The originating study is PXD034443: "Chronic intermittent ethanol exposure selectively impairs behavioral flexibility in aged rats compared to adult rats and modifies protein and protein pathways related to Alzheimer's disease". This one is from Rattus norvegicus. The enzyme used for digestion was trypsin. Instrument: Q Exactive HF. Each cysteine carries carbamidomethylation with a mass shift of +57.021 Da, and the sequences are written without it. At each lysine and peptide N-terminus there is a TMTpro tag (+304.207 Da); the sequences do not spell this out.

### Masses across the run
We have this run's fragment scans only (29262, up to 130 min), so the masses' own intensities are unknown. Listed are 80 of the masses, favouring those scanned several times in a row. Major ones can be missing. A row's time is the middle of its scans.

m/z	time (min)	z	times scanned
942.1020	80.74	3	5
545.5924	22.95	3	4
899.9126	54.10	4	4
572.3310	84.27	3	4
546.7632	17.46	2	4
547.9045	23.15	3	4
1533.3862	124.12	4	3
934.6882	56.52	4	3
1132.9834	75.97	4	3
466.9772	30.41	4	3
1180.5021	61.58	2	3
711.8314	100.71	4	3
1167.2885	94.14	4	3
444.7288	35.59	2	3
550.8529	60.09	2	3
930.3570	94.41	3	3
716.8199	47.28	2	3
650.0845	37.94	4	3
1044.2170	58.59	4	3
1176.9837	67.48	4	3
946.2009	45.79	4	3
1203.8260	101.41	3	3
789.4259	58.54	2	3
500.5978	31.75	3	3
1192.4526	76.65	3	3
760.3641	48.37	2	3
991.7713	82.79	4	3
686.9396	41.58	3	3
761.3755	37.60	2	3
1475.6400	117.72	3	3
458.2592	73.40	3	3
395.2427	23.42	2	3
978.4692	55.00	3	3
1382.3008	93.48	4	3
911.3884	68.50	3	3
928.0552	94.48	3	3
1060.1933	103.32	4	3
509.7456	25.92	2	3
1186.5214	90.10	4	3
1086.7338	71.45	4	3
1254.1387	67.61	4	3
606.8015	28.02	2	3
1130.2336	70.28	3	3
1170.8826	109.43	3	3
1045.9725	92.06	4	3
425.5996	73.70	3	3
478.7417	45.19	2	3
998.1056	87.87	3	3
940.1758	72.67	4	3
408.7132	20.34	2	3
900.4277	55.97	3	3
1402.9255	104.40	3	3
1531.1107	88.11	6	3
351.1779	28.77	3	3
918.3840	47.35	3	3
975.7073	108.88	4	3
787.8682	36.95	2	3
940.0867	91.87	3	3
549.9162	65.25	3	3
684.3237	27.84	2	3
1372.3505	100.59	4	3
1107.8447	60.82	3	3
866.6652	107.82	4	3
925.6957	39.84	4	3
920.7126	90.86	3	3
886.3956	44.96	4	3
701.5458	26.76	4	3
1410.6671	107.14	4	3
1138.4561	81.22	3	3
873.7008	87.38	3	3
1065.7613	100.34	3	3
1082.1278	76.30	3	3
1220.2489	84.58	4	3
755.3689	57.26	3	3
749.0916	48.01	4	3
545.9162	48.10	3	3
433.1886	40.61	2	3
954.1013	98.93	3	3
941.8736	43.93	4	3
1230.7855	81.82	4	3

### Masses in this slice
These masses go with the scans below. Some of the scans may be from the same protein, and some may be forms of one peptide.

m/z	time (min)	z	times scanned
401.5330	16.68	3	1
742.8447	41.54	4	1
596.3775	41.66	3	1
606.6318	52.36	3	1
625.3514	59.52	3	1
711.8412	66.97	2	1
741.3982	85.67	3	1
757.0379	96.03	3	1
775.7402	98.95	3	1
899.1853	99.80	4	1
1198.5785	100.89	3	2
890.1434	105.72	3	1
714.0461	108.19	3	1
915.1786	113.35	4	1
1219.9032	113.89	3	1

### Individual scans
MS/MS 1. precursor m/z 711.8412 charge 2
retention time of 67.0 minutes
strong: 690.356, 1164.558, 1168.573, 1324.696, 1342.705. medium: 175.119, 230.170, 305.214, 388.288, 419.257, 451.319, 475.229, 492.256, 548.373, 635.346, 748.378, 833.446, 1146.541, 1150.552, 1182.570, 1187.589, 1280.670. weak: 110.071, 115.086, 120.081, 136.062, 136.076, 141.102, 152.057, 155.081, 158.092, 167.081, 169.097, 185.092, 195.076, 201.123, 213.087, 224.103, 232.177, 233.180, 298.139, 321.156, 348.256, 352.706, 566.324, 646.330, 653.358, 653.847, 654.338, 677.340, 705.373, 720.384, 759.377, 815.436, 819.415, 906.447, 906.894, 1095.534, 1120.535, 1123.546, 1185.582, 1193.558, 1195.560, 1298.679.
Fragment annotation: 175.119 is y1 +R, 492.256 is y4 +PGY, 690.356 is y6 +PT, 419.257 is b1 +N, 566.324 is b2 +F, 158.092 is y1-NH3, 321.156 is y2-NH3, 475.229 is y4-NH3, 759.377 is y7-H3PO4, 906.447 is y8-H3PO4, 635.346 is b3-H3PO4, 833.446 is b5-H3PO4, 120.081 is imm F, 136.076 is imm Y, 305.214 is whole tag
Assignment: NFS[+79.9663]PTPGYR
Chance of being right: 0.98

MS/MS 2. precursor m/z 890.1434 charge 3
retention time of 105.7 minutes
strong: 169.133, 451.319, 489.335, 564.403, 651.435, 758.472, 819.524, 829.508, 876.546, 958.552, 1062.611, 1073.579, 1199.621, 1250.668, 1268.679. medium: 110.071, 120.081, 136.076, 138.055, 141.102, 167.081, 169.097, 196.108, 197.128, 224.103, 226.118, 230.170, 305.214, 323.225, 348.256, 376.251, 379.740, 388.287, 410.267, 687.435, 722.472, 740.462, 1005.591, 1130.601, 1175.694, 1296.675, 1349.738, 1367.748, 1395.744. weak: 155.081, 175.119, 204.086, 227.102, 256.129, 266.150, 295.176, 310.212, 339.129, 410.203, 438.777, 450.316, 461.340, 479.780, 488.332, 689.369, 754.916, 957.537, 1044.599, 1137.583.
Fragment annotation: 451.319 is y1 +K, 564.403 is y2 +L, 651.435 is y3 +S, 722.472 is y4 +A, 819.524 is y5 +P, 410.267 is y5^2, 876.546 is y6 +G, 438.777 is y6^2, 1005.591 is y7 +E, 1062.611 is y8 +G, 1175.694 is y9 +L, 376.251 is b1 +A, 489.335 is b2 +L, 687.435 is b4 +PT, 758.472 is b5 +A, 829.508 is b6 +A, 958.552 is b7 +E, 1073.579 is b8 +D, 1130.601 is b9 +G, 1044.599 is y8-H2O, 740.462 is b5-H2O, 1199.621 is b10-H3PO4, 1296.675 is b11-H3PO4, 1395.744 is b12-H3PO4, 348.256 is a1, 461.340 is a2, 141.102 is int(PA-CO), 155.081 is int(GP), 169.097 is int(PA), 169.133 is int(PV-CO), 197.128 is int(PV), 226.118 is int(GPA), 256.129 is int(PAS), 310.212 is int(PVL), 305.214 is whole tag
Assignment: ALPTAAEDGS[+79.9663]PVLGEGPASLK
Chance of being right: 0.99

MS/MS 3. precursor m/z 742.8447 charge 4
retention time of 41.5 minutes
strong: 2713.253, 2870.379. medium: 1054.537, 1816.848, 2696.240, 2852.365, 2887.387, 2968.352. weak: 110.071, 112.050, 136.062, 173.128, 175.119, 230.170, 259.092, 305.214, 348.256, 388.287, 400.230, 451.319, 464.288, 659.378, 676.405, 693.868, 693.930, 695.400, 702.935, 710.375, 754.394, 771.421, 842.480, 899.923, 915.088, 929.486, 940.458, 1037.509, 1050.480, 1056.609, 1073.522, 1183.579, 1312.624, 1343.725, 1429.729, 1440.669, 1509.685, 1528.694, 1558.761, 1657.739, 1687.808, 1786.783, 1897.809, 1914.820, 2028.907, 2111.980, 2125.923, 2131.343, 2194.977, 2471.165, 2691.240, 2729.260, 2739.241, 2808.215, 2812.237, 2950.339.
Fragment annotation: 175.119 is y1 +R, 400.230 is y4 +PGA, 771.421 is y8, 1054.537 is y11 +PGE, 1183.579 is y12 +E, 1312.624 is y13 +E, 1528.694 is y15 +SE, 1657.739 is y16 +E, 1786.783 is y17 +E, 2028.907 is y19 +LE, 676.405 is b3 +SQR, 940.458 is b5 +PS[+79.9663], 1440.669 is b9, 1914.820 is b13, 754.394 is y8-NH3, 1037.509 is y11-NH3, 2194.977 is y21-H3PO4, 659.378 is b3-NH3, 842.480 is b5-H3PO4, 1429.729 is b10-H3PO4, 1509.685 is b10-H2O, 1558.761 is b11-H3PO4, 1687.808 is b12-H3PO4, 1816.848 is b13-H3PO4, 1897.809 is b13-NH3, 1050.480 is b16-H3PO4^2, 2471.165 is b20-H3PO4, 2968.352 is p, 305.214 is whole tag
Assignment: SQRPS[+79.9663]LEEESEEEPGEGGTRPGAR
Chance of being right: 0.98

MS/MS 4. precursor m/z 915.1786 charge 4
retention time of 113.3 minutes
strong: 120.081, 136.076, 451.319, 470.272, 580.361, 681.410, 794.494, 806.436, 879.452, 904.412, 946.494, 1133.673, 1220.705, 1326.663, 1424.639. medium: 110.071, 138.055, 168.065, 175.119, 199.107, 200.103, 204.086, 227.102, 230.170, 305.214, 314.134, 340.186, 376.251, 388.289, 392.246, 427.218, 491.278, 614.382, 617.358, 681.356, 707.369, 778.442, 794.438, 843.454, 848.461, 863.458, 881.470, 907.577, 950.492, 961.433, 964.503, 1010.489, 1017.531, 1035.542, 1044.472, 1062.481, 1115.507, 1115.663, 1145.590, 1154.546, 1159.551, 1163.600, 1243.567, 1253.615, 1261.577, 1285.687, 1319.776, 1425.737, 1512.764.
Fragment annotation: 175.119 is y1 +R, 470.272 is y4 +PPT, 392.246 is b1 +S, 617.358 is b4 +PGA, 879.452 is b6 +FD, 1010.489 is b7 +M, 1154.546 is b9 +SG, 1253.615 is b10 +V, 848.461 is y8-H3PO4, 1285.687 is y13-H3PO4, 1243.567 is y25-H2O^2, 120.081 is imm F, 305.214 is whole tag
Assignment: SPGAFDMSGVGGSLAESVGS[+79.9663]PPPAATPT[+79.9663]PTPPTR
Chance of being right: 0.15
Next best: SPGAFDMSGVGGSLAESVGS[+79.9663]PPPAAT[+79.9663]PTPTPPTR, 0.10; SPGAFDMSGVGGS[+79.9663]LAESVGS[+79.9663]PPPAATPTPTPPTR, 0.10; SPGAFDMSGVGGSLAESVGS[+79.9663]PPPAATPTPT[+79.9663]PPTR, 0.10; other, 0.55
Too few site-determining ions to place the modification firmly.

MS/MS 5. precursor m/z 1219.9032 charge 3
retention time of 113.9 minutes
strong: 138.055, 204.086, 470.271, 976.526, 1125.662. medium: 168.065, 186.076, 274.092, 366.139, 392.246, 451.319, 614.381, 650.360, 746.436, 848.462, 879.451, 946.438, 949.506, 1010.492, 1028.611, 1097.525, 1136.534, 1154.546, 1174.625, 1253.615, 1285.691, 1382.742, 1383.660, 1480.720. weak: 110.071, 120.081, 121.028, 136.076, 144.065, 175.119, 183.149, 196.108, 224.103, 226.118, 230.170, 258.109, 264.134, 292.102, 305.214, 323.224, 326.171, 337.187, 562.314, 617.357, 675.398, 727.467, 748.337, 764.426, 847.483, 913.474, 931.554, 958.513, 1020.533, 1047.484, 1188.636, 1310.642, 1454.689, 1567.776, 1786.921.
Fragment annotation: 175.119 is y1 +R, 470.271 is y4 +PPT, 748.337 is y6 +PT[+79.9663], 946.438 is y8 +PT, 1047.484 is y9 +T, 1383.660 is y13, 1480.720 is y14 +P, 392.246 is b1 +S, 617.357 is b4 +PGA, 764.426 is b5 +F, 879.451 is b6 +D, 1010.492 is b7 +M, 1097.525 is b8 +S, 1154.546 is b9 +G, 1253.615 is b10 +V, 1310.642 is b11 +G, 1454.689 is b13 +GS, 1567.776 is b14 +L, 650.360 is y6-H3PO4, 848.462 is y8-H3PO4, 949.506 is y9-H3PO4, 1188.636 is y12-H3PO4, 1285.691 is y13-H3PO4, 1382.742 is y14-H3PO4, 1136.534 is b9-H2O, 226.118 is int(PGA), 337.187 is int(PPAA), 120.081 is imm F, 305.214 is whole tag
Assignment: SPGAFDMSGVGGSLAESVGS[+79.9663]PPPAATPTPT[+79.9663]PPTR
Chance of being right: 0.95

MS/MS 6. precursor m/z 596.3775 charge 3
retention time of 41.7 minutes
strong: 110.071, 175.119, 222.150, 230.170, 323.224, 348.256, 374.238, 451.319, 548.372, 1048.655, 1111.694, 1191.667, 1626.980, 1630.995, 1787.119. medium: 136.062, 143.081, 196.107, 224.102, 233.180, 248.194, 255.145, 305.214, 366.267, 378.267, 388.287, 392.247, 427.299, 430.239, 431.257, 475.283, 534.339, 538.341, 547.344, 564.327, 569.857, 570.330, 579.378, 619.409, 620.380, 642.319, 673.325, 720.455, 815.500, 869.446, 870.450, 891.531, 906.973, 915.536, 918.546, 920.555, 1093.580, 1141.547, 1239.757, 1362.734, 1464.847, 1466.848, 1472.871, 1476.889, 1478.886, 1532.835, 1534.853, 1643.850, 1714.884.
Fragment annotation: 451.319 is y1 +K, 548.372 is y2 +P, 720.455 is y4 +AT, 534.339 is b5^2, 569.857 is b6^2 +A, 1239.757 is b7 +T, 620.380 is b7^2, 431.257 is y6-NH3^2, 1787.119 is p, 305.214 is whole tag
Assignment: KATGTATPK
Chance of being right: 0.90

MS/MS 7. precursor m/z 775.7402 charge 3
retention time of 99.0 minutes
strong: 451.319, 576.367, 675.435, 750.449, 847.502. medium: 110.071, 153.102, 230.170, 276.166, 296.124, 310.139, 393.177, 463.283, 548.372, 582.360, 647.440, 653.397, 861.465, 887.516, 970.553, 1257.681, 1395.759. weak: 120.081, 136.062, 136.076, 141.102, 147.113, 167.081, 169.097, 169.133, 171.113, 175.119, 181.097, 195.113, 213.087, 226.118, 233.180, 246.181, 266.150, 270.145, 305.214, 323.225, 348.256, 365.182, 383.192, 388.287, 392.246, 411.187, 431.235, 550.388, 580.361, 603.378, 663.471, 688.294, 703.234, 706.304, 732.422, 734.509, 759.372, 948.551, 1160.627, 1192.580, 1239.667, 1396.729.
Fragment annotation: 451.319 is y1 +K, 582.360 is y2 +M, 653.397 is y3 +A, 750.449 is y4 +P, 847.502 is y5 +P, 948.551 is y6 +T, 1160.627 is y8 +PD, 1257.681 is y9 +P, 392.246 is b1 +S, 463.283 is b2 +A, 576.367 is b3 +L, 675.435 is b4 +V, 887.516 is b6 +PD, 1239.667 is y9-H2O, 970.553 is b7-H3PO4, 548.372 is a3, 647.440 is a4, 141.102 is int(PA-CO), 169.097 is int(PA), 195.113 is int(PP), 213.087 is int(PD), 266.150 is int(PPA), 310.139 is int(PPD), 411.187 is int(PPDT), 703.234 is int(PDT[+79.9663]PPD), 305.214 is whole tag
Assignment: SALVPDT[+79.9663]PPDTPPAMK
Chance of being right: 0.99

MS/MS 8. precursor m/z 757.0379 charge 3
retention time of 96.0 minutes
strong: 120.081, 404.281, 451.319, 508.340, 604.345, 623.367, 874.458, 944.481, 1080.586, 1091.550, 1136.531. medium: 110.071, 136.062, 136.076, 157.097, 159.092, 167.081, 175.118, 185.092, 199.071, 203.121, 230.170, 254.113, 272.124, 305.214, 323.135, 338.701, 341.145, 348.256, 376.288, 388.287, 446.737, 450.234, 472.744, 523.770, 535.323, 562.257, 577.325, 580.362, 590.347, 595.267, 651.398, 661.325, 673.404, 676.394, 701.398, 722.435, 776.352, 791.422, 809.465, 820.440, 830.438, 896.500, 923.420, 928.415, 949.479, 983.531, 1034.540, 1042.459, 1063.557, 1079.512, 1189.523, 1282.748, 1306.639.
Fragment annotation: 451.319 is y1 +K, 508.340 is y2 +G, 623.367 is y3 +D, 722.435 is y4 +V, 809.465 is y5 +S, 896.500 is y6 +S, 983.531 is y7 +S, 1080.586 is y8 +P, 404.281 is b1 +V, 535.323 is b2 +M, 928.415 is b5 +S[+79.9663]PE, 1042.459 is b6 +N, 1189.523 is b7 +F, 1063.557 is y8-NH3, 604.345 is b3-H3PO4, 701.398 is b4-H3PO4, 830.438 is b5-H3PO4, 944.481 is b6-H3PO4, 1091.550 is b7-H3PO4, 376.288 is a1, 157.097 is int(PS-CO), 167.081 is int(PS-H2O), 185.092 is int(PS), 254.113 is int(PSS-H2O), 272.124 is int(PSS), 323.135 is int(PEN-H2O), 341.145 is int(PEN), 120.081 is imm F, 305.214 is whole tag
Assignment: VMS[+79.9663]PENFPSSSVDGK
Chance of being right: 0.99

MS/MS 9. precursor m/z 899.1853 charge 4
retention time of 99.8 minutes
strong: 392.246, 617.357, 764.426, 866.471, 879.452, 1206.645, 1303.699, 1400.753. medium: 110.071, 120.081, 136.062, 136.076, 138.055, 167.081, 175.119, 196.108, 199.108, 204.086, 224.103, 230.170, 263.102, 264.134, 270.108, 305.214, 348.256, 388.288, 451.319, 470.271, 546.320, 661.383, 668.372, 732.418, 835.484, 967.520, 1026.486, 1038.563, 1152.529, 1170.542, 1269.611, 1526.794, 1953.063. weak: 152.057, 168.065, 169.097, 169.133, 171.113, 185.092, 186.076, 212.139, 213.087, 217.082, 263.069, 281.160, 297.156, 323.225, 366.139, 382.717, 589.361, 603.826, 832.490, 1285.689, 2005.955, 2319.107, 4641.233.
Relative to scan 5, the neutral mass is about 63.98 Da lighter. Shared peaks include scan 5's b1, b4, b5, b6, y1 and y4.
Fragment annotation: 175.119 is y1 +R, 470.271 is y4 +PPT, 668.372 is y6 +PT, 866.471 is y8 +PT, 967.520 is y9 +T, 1038.563 is y10 +A, 1206.645 is y12 +PA, 603.826 is y12^2, 1303.699 is y13 +P, 1400.753 is y14 +P, 392.246 is b1 +S, 546.320 is b3 +PG, 617.357 is b4 +A, 764.426 is b5 +F, 879.452 is b6 +D, 1026.486 is b7 +M[+15.9949], 1170.542 is b9 +SG, 1269.611 is b10 +V, 1285.689 is y13-H2O, 1526.794 is y16-H3PO4, 1152.529 is b9-H2O, 589.361 is a4, 169.097 is int(PA), 171.113 is int(TP-CO), 199.108 is int(TP), 217.082 is int(ES), 263.069 is int(DM[+15.9949]), 263.102 is int(FD), 120.081 is imm F, 305.214 is whole tag
Assignment: SPGAFDM[+15.9949]SGVGGSLAESVGS[+79.9663]PPPAATPTPTPPTR
Chance of being right: 0.85
Next best: SPGAFDM[+15.9949]SGVGGS[+79.9663]LAESVGSPPPAATPTPTPPTR, 0.10
Too few site-determining ions to place the modification firmly.

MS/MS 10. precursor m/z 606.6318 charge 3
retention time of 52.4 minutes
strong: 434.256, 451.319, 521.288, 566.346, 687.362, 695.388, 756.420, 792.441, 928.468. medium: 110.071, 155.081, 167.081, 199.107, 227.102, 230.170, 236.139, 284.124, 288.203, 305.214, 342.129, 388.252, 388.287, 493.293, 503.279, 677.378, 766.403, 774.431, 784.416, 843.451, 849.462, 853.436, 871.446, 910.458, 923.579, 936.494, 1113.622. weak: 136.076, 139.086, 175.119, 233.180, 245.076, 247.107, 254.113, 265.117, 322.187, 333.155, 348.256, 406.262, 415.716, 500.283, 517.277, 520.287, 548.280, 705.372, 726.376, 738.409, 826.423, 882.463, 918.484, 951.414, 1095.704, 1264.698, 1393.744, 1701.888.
Fragment annotation: 451.319 is y1 +K, 566.346 is y2 +D, 695.388 is y3 +E, 792.441 is y4 +P, 849.462 is y5 +G, 936.494 is y6 +S, 517.277 is y7^2 +P, 434.256 is b1 +E, 521.288 is b2 +S, 677.378 is y3-H2O, 774.431 is y4-H2O, 918.484 is y6-H2O, 503.279 is b2-H2O, 687.362 is b4-H3PO4, 784.416 is b5-H3PO4, 871.446 is b6-H3PO4, 951.414 is b6-H2O, 928.468 is b7-H3PO4, 406.262 is a1, 493.293 is a2, 155.081 is int(GP), 199.107 is int(PE-CO), 227.102 is int(PE), 245.076 is int(ED), 284.124 is int(GPE), 342.129 is int(PED), 305.214 is whole tag
Assignment: ESPS[+79.9663]PSGPEDK
Chance of being right: 0.98

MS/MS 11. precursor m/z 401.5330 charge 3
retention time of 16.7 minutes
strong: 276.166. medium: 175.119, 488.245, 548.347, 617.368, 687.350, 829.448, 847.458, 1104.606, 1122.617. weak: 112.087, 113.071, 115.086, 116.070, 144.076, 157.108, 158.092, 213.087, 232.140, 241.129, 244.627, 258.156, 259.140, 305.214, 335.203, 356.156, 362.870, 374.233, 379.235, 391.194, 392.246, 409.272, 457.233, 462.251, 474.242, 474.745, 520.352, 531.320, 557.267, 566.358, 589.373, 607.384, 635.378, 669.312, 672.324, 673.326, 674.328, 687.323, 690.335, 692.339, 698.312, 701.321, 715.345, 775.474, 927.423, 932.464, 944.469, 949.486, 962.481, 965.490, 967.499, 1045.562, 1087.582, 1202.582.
Fragment annotation: 175.119 is y1 +R, 276.166 is y2 +T, 391.194 is y3 +D, 488.245 is y4 +P, 244.627 is y4^2, 392.246 is b1 +S, 548.347 is b2 +R, 715.345 is b3 +S[+79.9663], 927.423 is b5 +PD, 157.108 is y1-H2O, 158.092 is y1-NH3, 258.156 is y2-H2O, 259.140 is y2-NH3, 557.267 is y5-H3PO4, 531.320 is b2-NH3, 617.368 is b3-H3PO4, 698.312 is b3-NH3, 829.448 is b5-H3PO4, 520.352 is a2, 687.350 is a3, 1202.582 is p, 213.087 is int(PD), 112.087 is imm R-NH3, 305.214 is whole tag
Assignment: SRS[+79.9663]PDTR
Chance of being right: 0.99

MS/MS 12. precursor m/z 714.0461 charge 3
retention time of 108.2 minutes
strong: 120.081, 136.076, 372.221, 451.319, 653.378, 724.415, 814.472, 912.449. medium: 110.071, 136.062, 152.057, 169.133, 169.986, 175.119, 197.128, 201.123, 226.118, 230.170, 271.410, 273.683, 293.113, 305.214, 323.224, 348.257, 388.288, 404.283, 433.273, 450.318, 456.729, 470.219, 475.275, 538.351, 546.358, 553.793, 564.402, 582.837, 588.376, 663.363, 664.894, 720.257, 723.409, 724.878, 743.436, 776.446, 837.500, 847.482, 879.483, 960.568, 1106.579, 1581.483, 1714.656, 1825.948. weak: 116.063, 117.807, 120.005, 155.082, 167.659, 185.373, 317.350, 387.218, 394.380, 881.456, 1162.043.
Fragment annotation: 451.319 is y1 +K, 538.351 is y2 +S, 653.378 is y3 +D, 724.415 is y4 +A, 837.500 is y5 +L, 433.273 is b1 +Q, 546.358 is b2 +I, 912.449 is b5 +S[+79.9663]QA, 743.436 is b4-H3PO4, 814.472 is b5-H3PO4, 1106.579 is b7-H3PO4, 293.113 is int(YE), 136.076 is imm Y, 305.214 is whole tag
Assignment: QIS[+79.9663]QAYEVLADSK
Chance of being right: 0.99

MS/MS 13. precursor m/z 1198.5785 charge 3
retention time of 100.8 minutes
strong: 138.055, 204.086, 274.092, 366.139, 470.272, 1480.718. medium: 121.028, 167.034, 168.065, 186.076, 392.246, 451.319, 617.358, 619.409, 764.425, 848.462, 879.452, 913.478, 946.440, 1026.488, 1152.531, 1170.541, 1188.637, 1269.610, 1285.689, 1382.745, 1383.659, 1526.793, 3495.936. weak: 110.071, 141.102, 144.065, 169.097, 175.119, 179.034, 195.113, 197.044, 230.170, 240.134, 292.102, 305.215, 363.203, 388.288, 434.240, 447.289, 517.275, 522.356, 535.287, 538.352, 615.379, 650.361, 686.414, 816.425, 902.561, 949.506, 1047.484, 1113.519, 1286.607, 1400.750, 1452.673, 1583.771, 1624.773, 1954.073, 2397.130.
The same neutral mass as scan 9, at another charge. A modification may sit on another residue here, which would move the fragments between the two sites. Shared peaks include scan 9's b4, b5, b6, b7, b9, b10, y1 and y4.
Fragment annotation: 175.119 is y1 +R, 470.272 is y4 +PPT, 946.440 is y8, 1047.484 is y9 +T, 1286.607 is y12 +PAA, 1480.718 is y14 +PP, 1624.773 is y16 +GS, 392.246 is b1 +S, 617.358 is b4 +PGA, 764.425 is b5 +F, 879.452 is b6 +D, 1026.488 is b7 +M[+15.9949], 1113.519 is b8 +S, 1170.541 is b9 +G, 1269.610 is b10 +V, 1383.659 is b12 +GG, 1583.771 is b14 +SL, 650.361 is y6-H3PO4, 848.462 is y8-H3PO4, 949.506 is y9-H3PO4, 1188.637 is y12-H3PO4, 1285.689 is y13-H3PO4, 1382.745 is y14-H3PO4, 1526.793 is y16-H3PO4, 1152.531 is b9-H2O, 1452.673 is b13-H2O, 141.102 is int(PA-CO), 169.097 is int(PA), 195.113 is int(PP), 240.134 is int(PAA), 363.203 is int(PPPA), 434.240 is int(PPPAA), 535.287 is int(PPPAAT), 305.215 is whole tag
Assignment: SPGAFDM[+15.9949]SGVGGSLAESVGSPPPAATPTPT[+79.9663]PPTR
Chance of being right: 0.90
Next best: SPGAFDM[+15.9949]SGVGGSLAESVGSPPPAATPT[+79.9663]PTPPTR, 0.10
Too few site-determining ions to place the modification firmly.

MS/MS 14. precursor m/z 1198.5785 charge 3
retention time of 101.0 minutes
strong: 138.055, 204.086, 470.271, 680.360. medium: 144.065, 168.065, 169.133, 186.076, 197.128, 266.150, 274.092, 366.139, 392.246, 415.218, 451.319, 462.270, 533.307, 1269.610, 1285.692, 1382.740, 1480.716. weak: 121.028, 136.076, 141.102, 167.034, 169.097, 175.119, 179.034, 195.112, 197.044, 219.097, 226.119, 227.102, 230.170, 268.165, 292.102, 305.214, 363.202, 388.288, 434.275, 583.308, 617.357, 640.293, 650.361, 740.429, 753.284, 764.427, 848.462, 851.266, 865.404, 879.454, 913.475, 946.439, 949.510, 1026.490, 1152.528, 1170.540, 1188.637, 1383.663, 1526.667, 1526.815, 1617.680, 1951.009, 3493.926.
The same precursor as scan 13 and at about the same time. Shared peaks include scan 13's b7, b9, b10, b12, y1, y4, y8 and y14.
Fragment annotation: 175.119 is y1 +R, 470.271 is y4 +PPT, 946.439 is y8, 1480.716 is y14, 392.246 is b1 +S, 617.357 is b4 +PGA, 764.427 is b5 +F, 879.454 is b6 +D, 1026.490 is b7 +M[+15.9949], 1170.540 is b9 +SG, 1269.610 is b10 +V, 1383.663 is b12 +GG, 650.361 is y6-H3PO4, 848.462 is y8-H3PO4, 949.510 is y9-H3PO4, 1188.637 is y12-H3PO4, 1285.692 is y13-H3PO4, 1382.740 is y14-H3PO4, 1152.528 is b9-H2O, 226.119 is int(PGA), 266.150 is int(PPA), 363.202 is int(PPPA), 305.214 is whole tag
Assignment: SPGAFDM[+15.9949]SGVGGSLAESVGSPPPAATPTPT[+79.9663]PPTR
Chance of being right: 0.80
Next best: SPGAFDM[+15.9949]SGVGGSLAESVGSPPPAATPT[+79.9663]PTPPTR, 0.20
Too few site-determining ions to place the modification firmly.

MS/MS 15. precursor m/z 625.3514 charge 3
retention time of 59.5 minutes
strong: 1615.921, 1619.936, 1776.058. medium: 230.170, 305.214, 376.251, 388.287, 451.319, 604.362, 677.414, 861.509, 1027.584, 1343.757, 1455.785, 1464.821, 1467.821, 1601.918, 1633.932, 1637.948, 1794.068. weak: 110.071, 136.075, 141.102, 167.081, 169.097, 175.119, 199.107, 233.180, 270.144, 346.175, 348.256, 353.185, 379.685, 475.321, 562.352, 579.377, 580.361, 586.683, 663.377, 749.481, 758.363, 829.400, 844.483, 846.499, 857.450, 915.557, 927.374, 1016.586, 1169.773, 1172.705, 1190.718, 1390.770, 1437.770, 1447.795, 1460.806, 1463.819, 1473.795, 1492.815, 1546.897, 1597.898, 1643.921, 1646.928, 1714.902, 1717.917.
Fragment annotation: 451.319 is y1 +K, 579.377 is y2 +Q, 749.481 is y4 +GL, 376.251 is b1 +A, 475.321 is b2 +V, 604.362 is b3 +E, 861.509 is b5 +TR, 562.352 is y2-NH3, 915.557 is y6-H3PO4, 1172.705 is y8-H3PO4, 844.483 is b5-NH3, 1027.584 is b7-H3PO4, 663.377 is b10-H3PO4^2, 348.256 is a1, 305.214 is whole tag
Assignment: AVETRPS[+79.9663]GLQK
Chance of being right: 0.99

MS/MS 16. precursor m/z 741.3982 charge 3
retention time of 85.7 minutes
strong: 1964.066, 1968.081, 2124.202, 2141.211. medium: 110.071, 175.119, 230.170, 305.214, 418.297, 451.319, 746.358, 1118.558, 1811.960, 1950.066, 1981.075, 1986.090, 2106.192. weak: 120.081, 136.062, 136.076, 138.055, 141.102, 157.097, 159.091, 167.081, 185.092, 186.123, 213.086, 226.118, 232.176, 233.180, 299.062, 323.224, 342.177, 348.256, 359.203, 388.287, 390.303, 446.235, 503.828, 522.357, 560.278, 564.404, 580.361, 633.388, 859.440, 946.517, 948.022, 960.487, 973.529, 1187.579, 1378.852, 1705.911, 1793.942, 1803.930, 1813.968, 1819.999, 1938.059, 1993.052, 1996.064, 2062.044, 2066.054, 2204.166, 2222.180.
Fragment annotation: 175.119 is y1 +R, 359.203 is y3 +PS, 446.235 is y4 +S, 560.278 is y5 +N, 746.358 is y6 +W, 859.440 is y7 +L, 960.487 is y8 +T, 1118.558 is y10 +SA, 418.297 is b1 +L, 342.177 is y3-NH3, 1187.579 is y11-H3PO4, 503.828 is b4-H3PO4^2, 633.388 is b7-H3PO4^2, 1378.852 is b8-H3PO4, 390.303 is a1, 2222.180 is p, 159.091 is imm W, 305.214 is whole tag
Assignment: LSKS[+79.9663]SATLWNSPSR
Chance of being right: 0.85
Next best: LS[+79.9663]KSSATLWNSPSR, 0.15
Too few site-determining ions to place the modification firmly.

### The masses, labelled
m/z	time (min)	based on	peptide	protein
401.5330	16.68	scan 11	SRS[+79.9663]PDTR	Ppp1r3e
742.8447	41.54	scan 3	SQRPS[+79.9663]LEEESEEEPGEGGTRPGAR	Ppp1r3e
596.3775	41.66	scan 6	KATGTATPK	H1-4
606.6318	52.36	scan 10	ESPS[+79.9663]PSGPEDK	Map7d1
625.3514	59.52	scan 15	AVETRPS[+79.9663]GLQK	Map7d1
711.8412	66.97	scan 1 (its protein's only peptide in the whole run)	NFS[+79.9663]PTPGYR	Lmo7 (rests on one peptide)
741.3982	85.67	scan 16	LSKS[+79.9663]SATLWNSPSR (site uncertain)	Map7d1
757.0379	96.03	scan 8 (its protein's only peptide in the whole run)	VMS[+79.9663]PENFPSSSVDGK	Chd9 (rests on one peptide)
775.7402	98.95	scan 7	SALVPDT[+79.9663]PPDTPPAMK	Map7d1
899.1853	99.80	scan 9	SPGAFDM[+15.9949]SGVGGSLAESVGS[+79.9663]PPPAATPTPTPPTR (site uncertain)	Epn1
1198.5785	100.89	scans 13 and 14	SPGAFDM[+15.9949]SGVGGSLAESVGSPPPAATPTPT[+79.9663]PPTR (site uncertain)	Epn1
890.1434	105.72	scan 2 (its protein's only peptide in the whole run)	ALPTAAEDGS[+79.9663]PVLGEGPASLK	Adgra2 (rests on one peptide)
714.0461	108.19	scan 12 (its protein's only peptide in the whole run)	QIS[+79.9663]QAYEVLADSK	Dnaja1 (rests on one peptide)
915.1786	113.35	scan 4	SPGAFDMSGVGGSLAESVGS[+79.9663]PPPAATPT[+79.9663]PTPPTR (only a guess)	Epn1, if the peptide is right
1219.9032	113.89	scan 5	SPGAFDMSGVGGSLAESVGS[+79.9663]PPPAATPTPT[+79.9663]PPTR	Epn1

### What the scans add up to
- Scans 3 and 11: 2 peptides of Protein phosphatase 1 regulatory subunit 3E (Ppp1r3e, P0C7L8). These scans cover residues 29-52 and 79-85 of its 279 residues.
- Scans 7, 10, 15 and 16: 4 peptides of MAP7 domain-containing protein 1 (Map7d1, A0A8I5ZM56). These scans cover residues 43-58, 272-285, 516-526 and 756-766 of its 849 residues.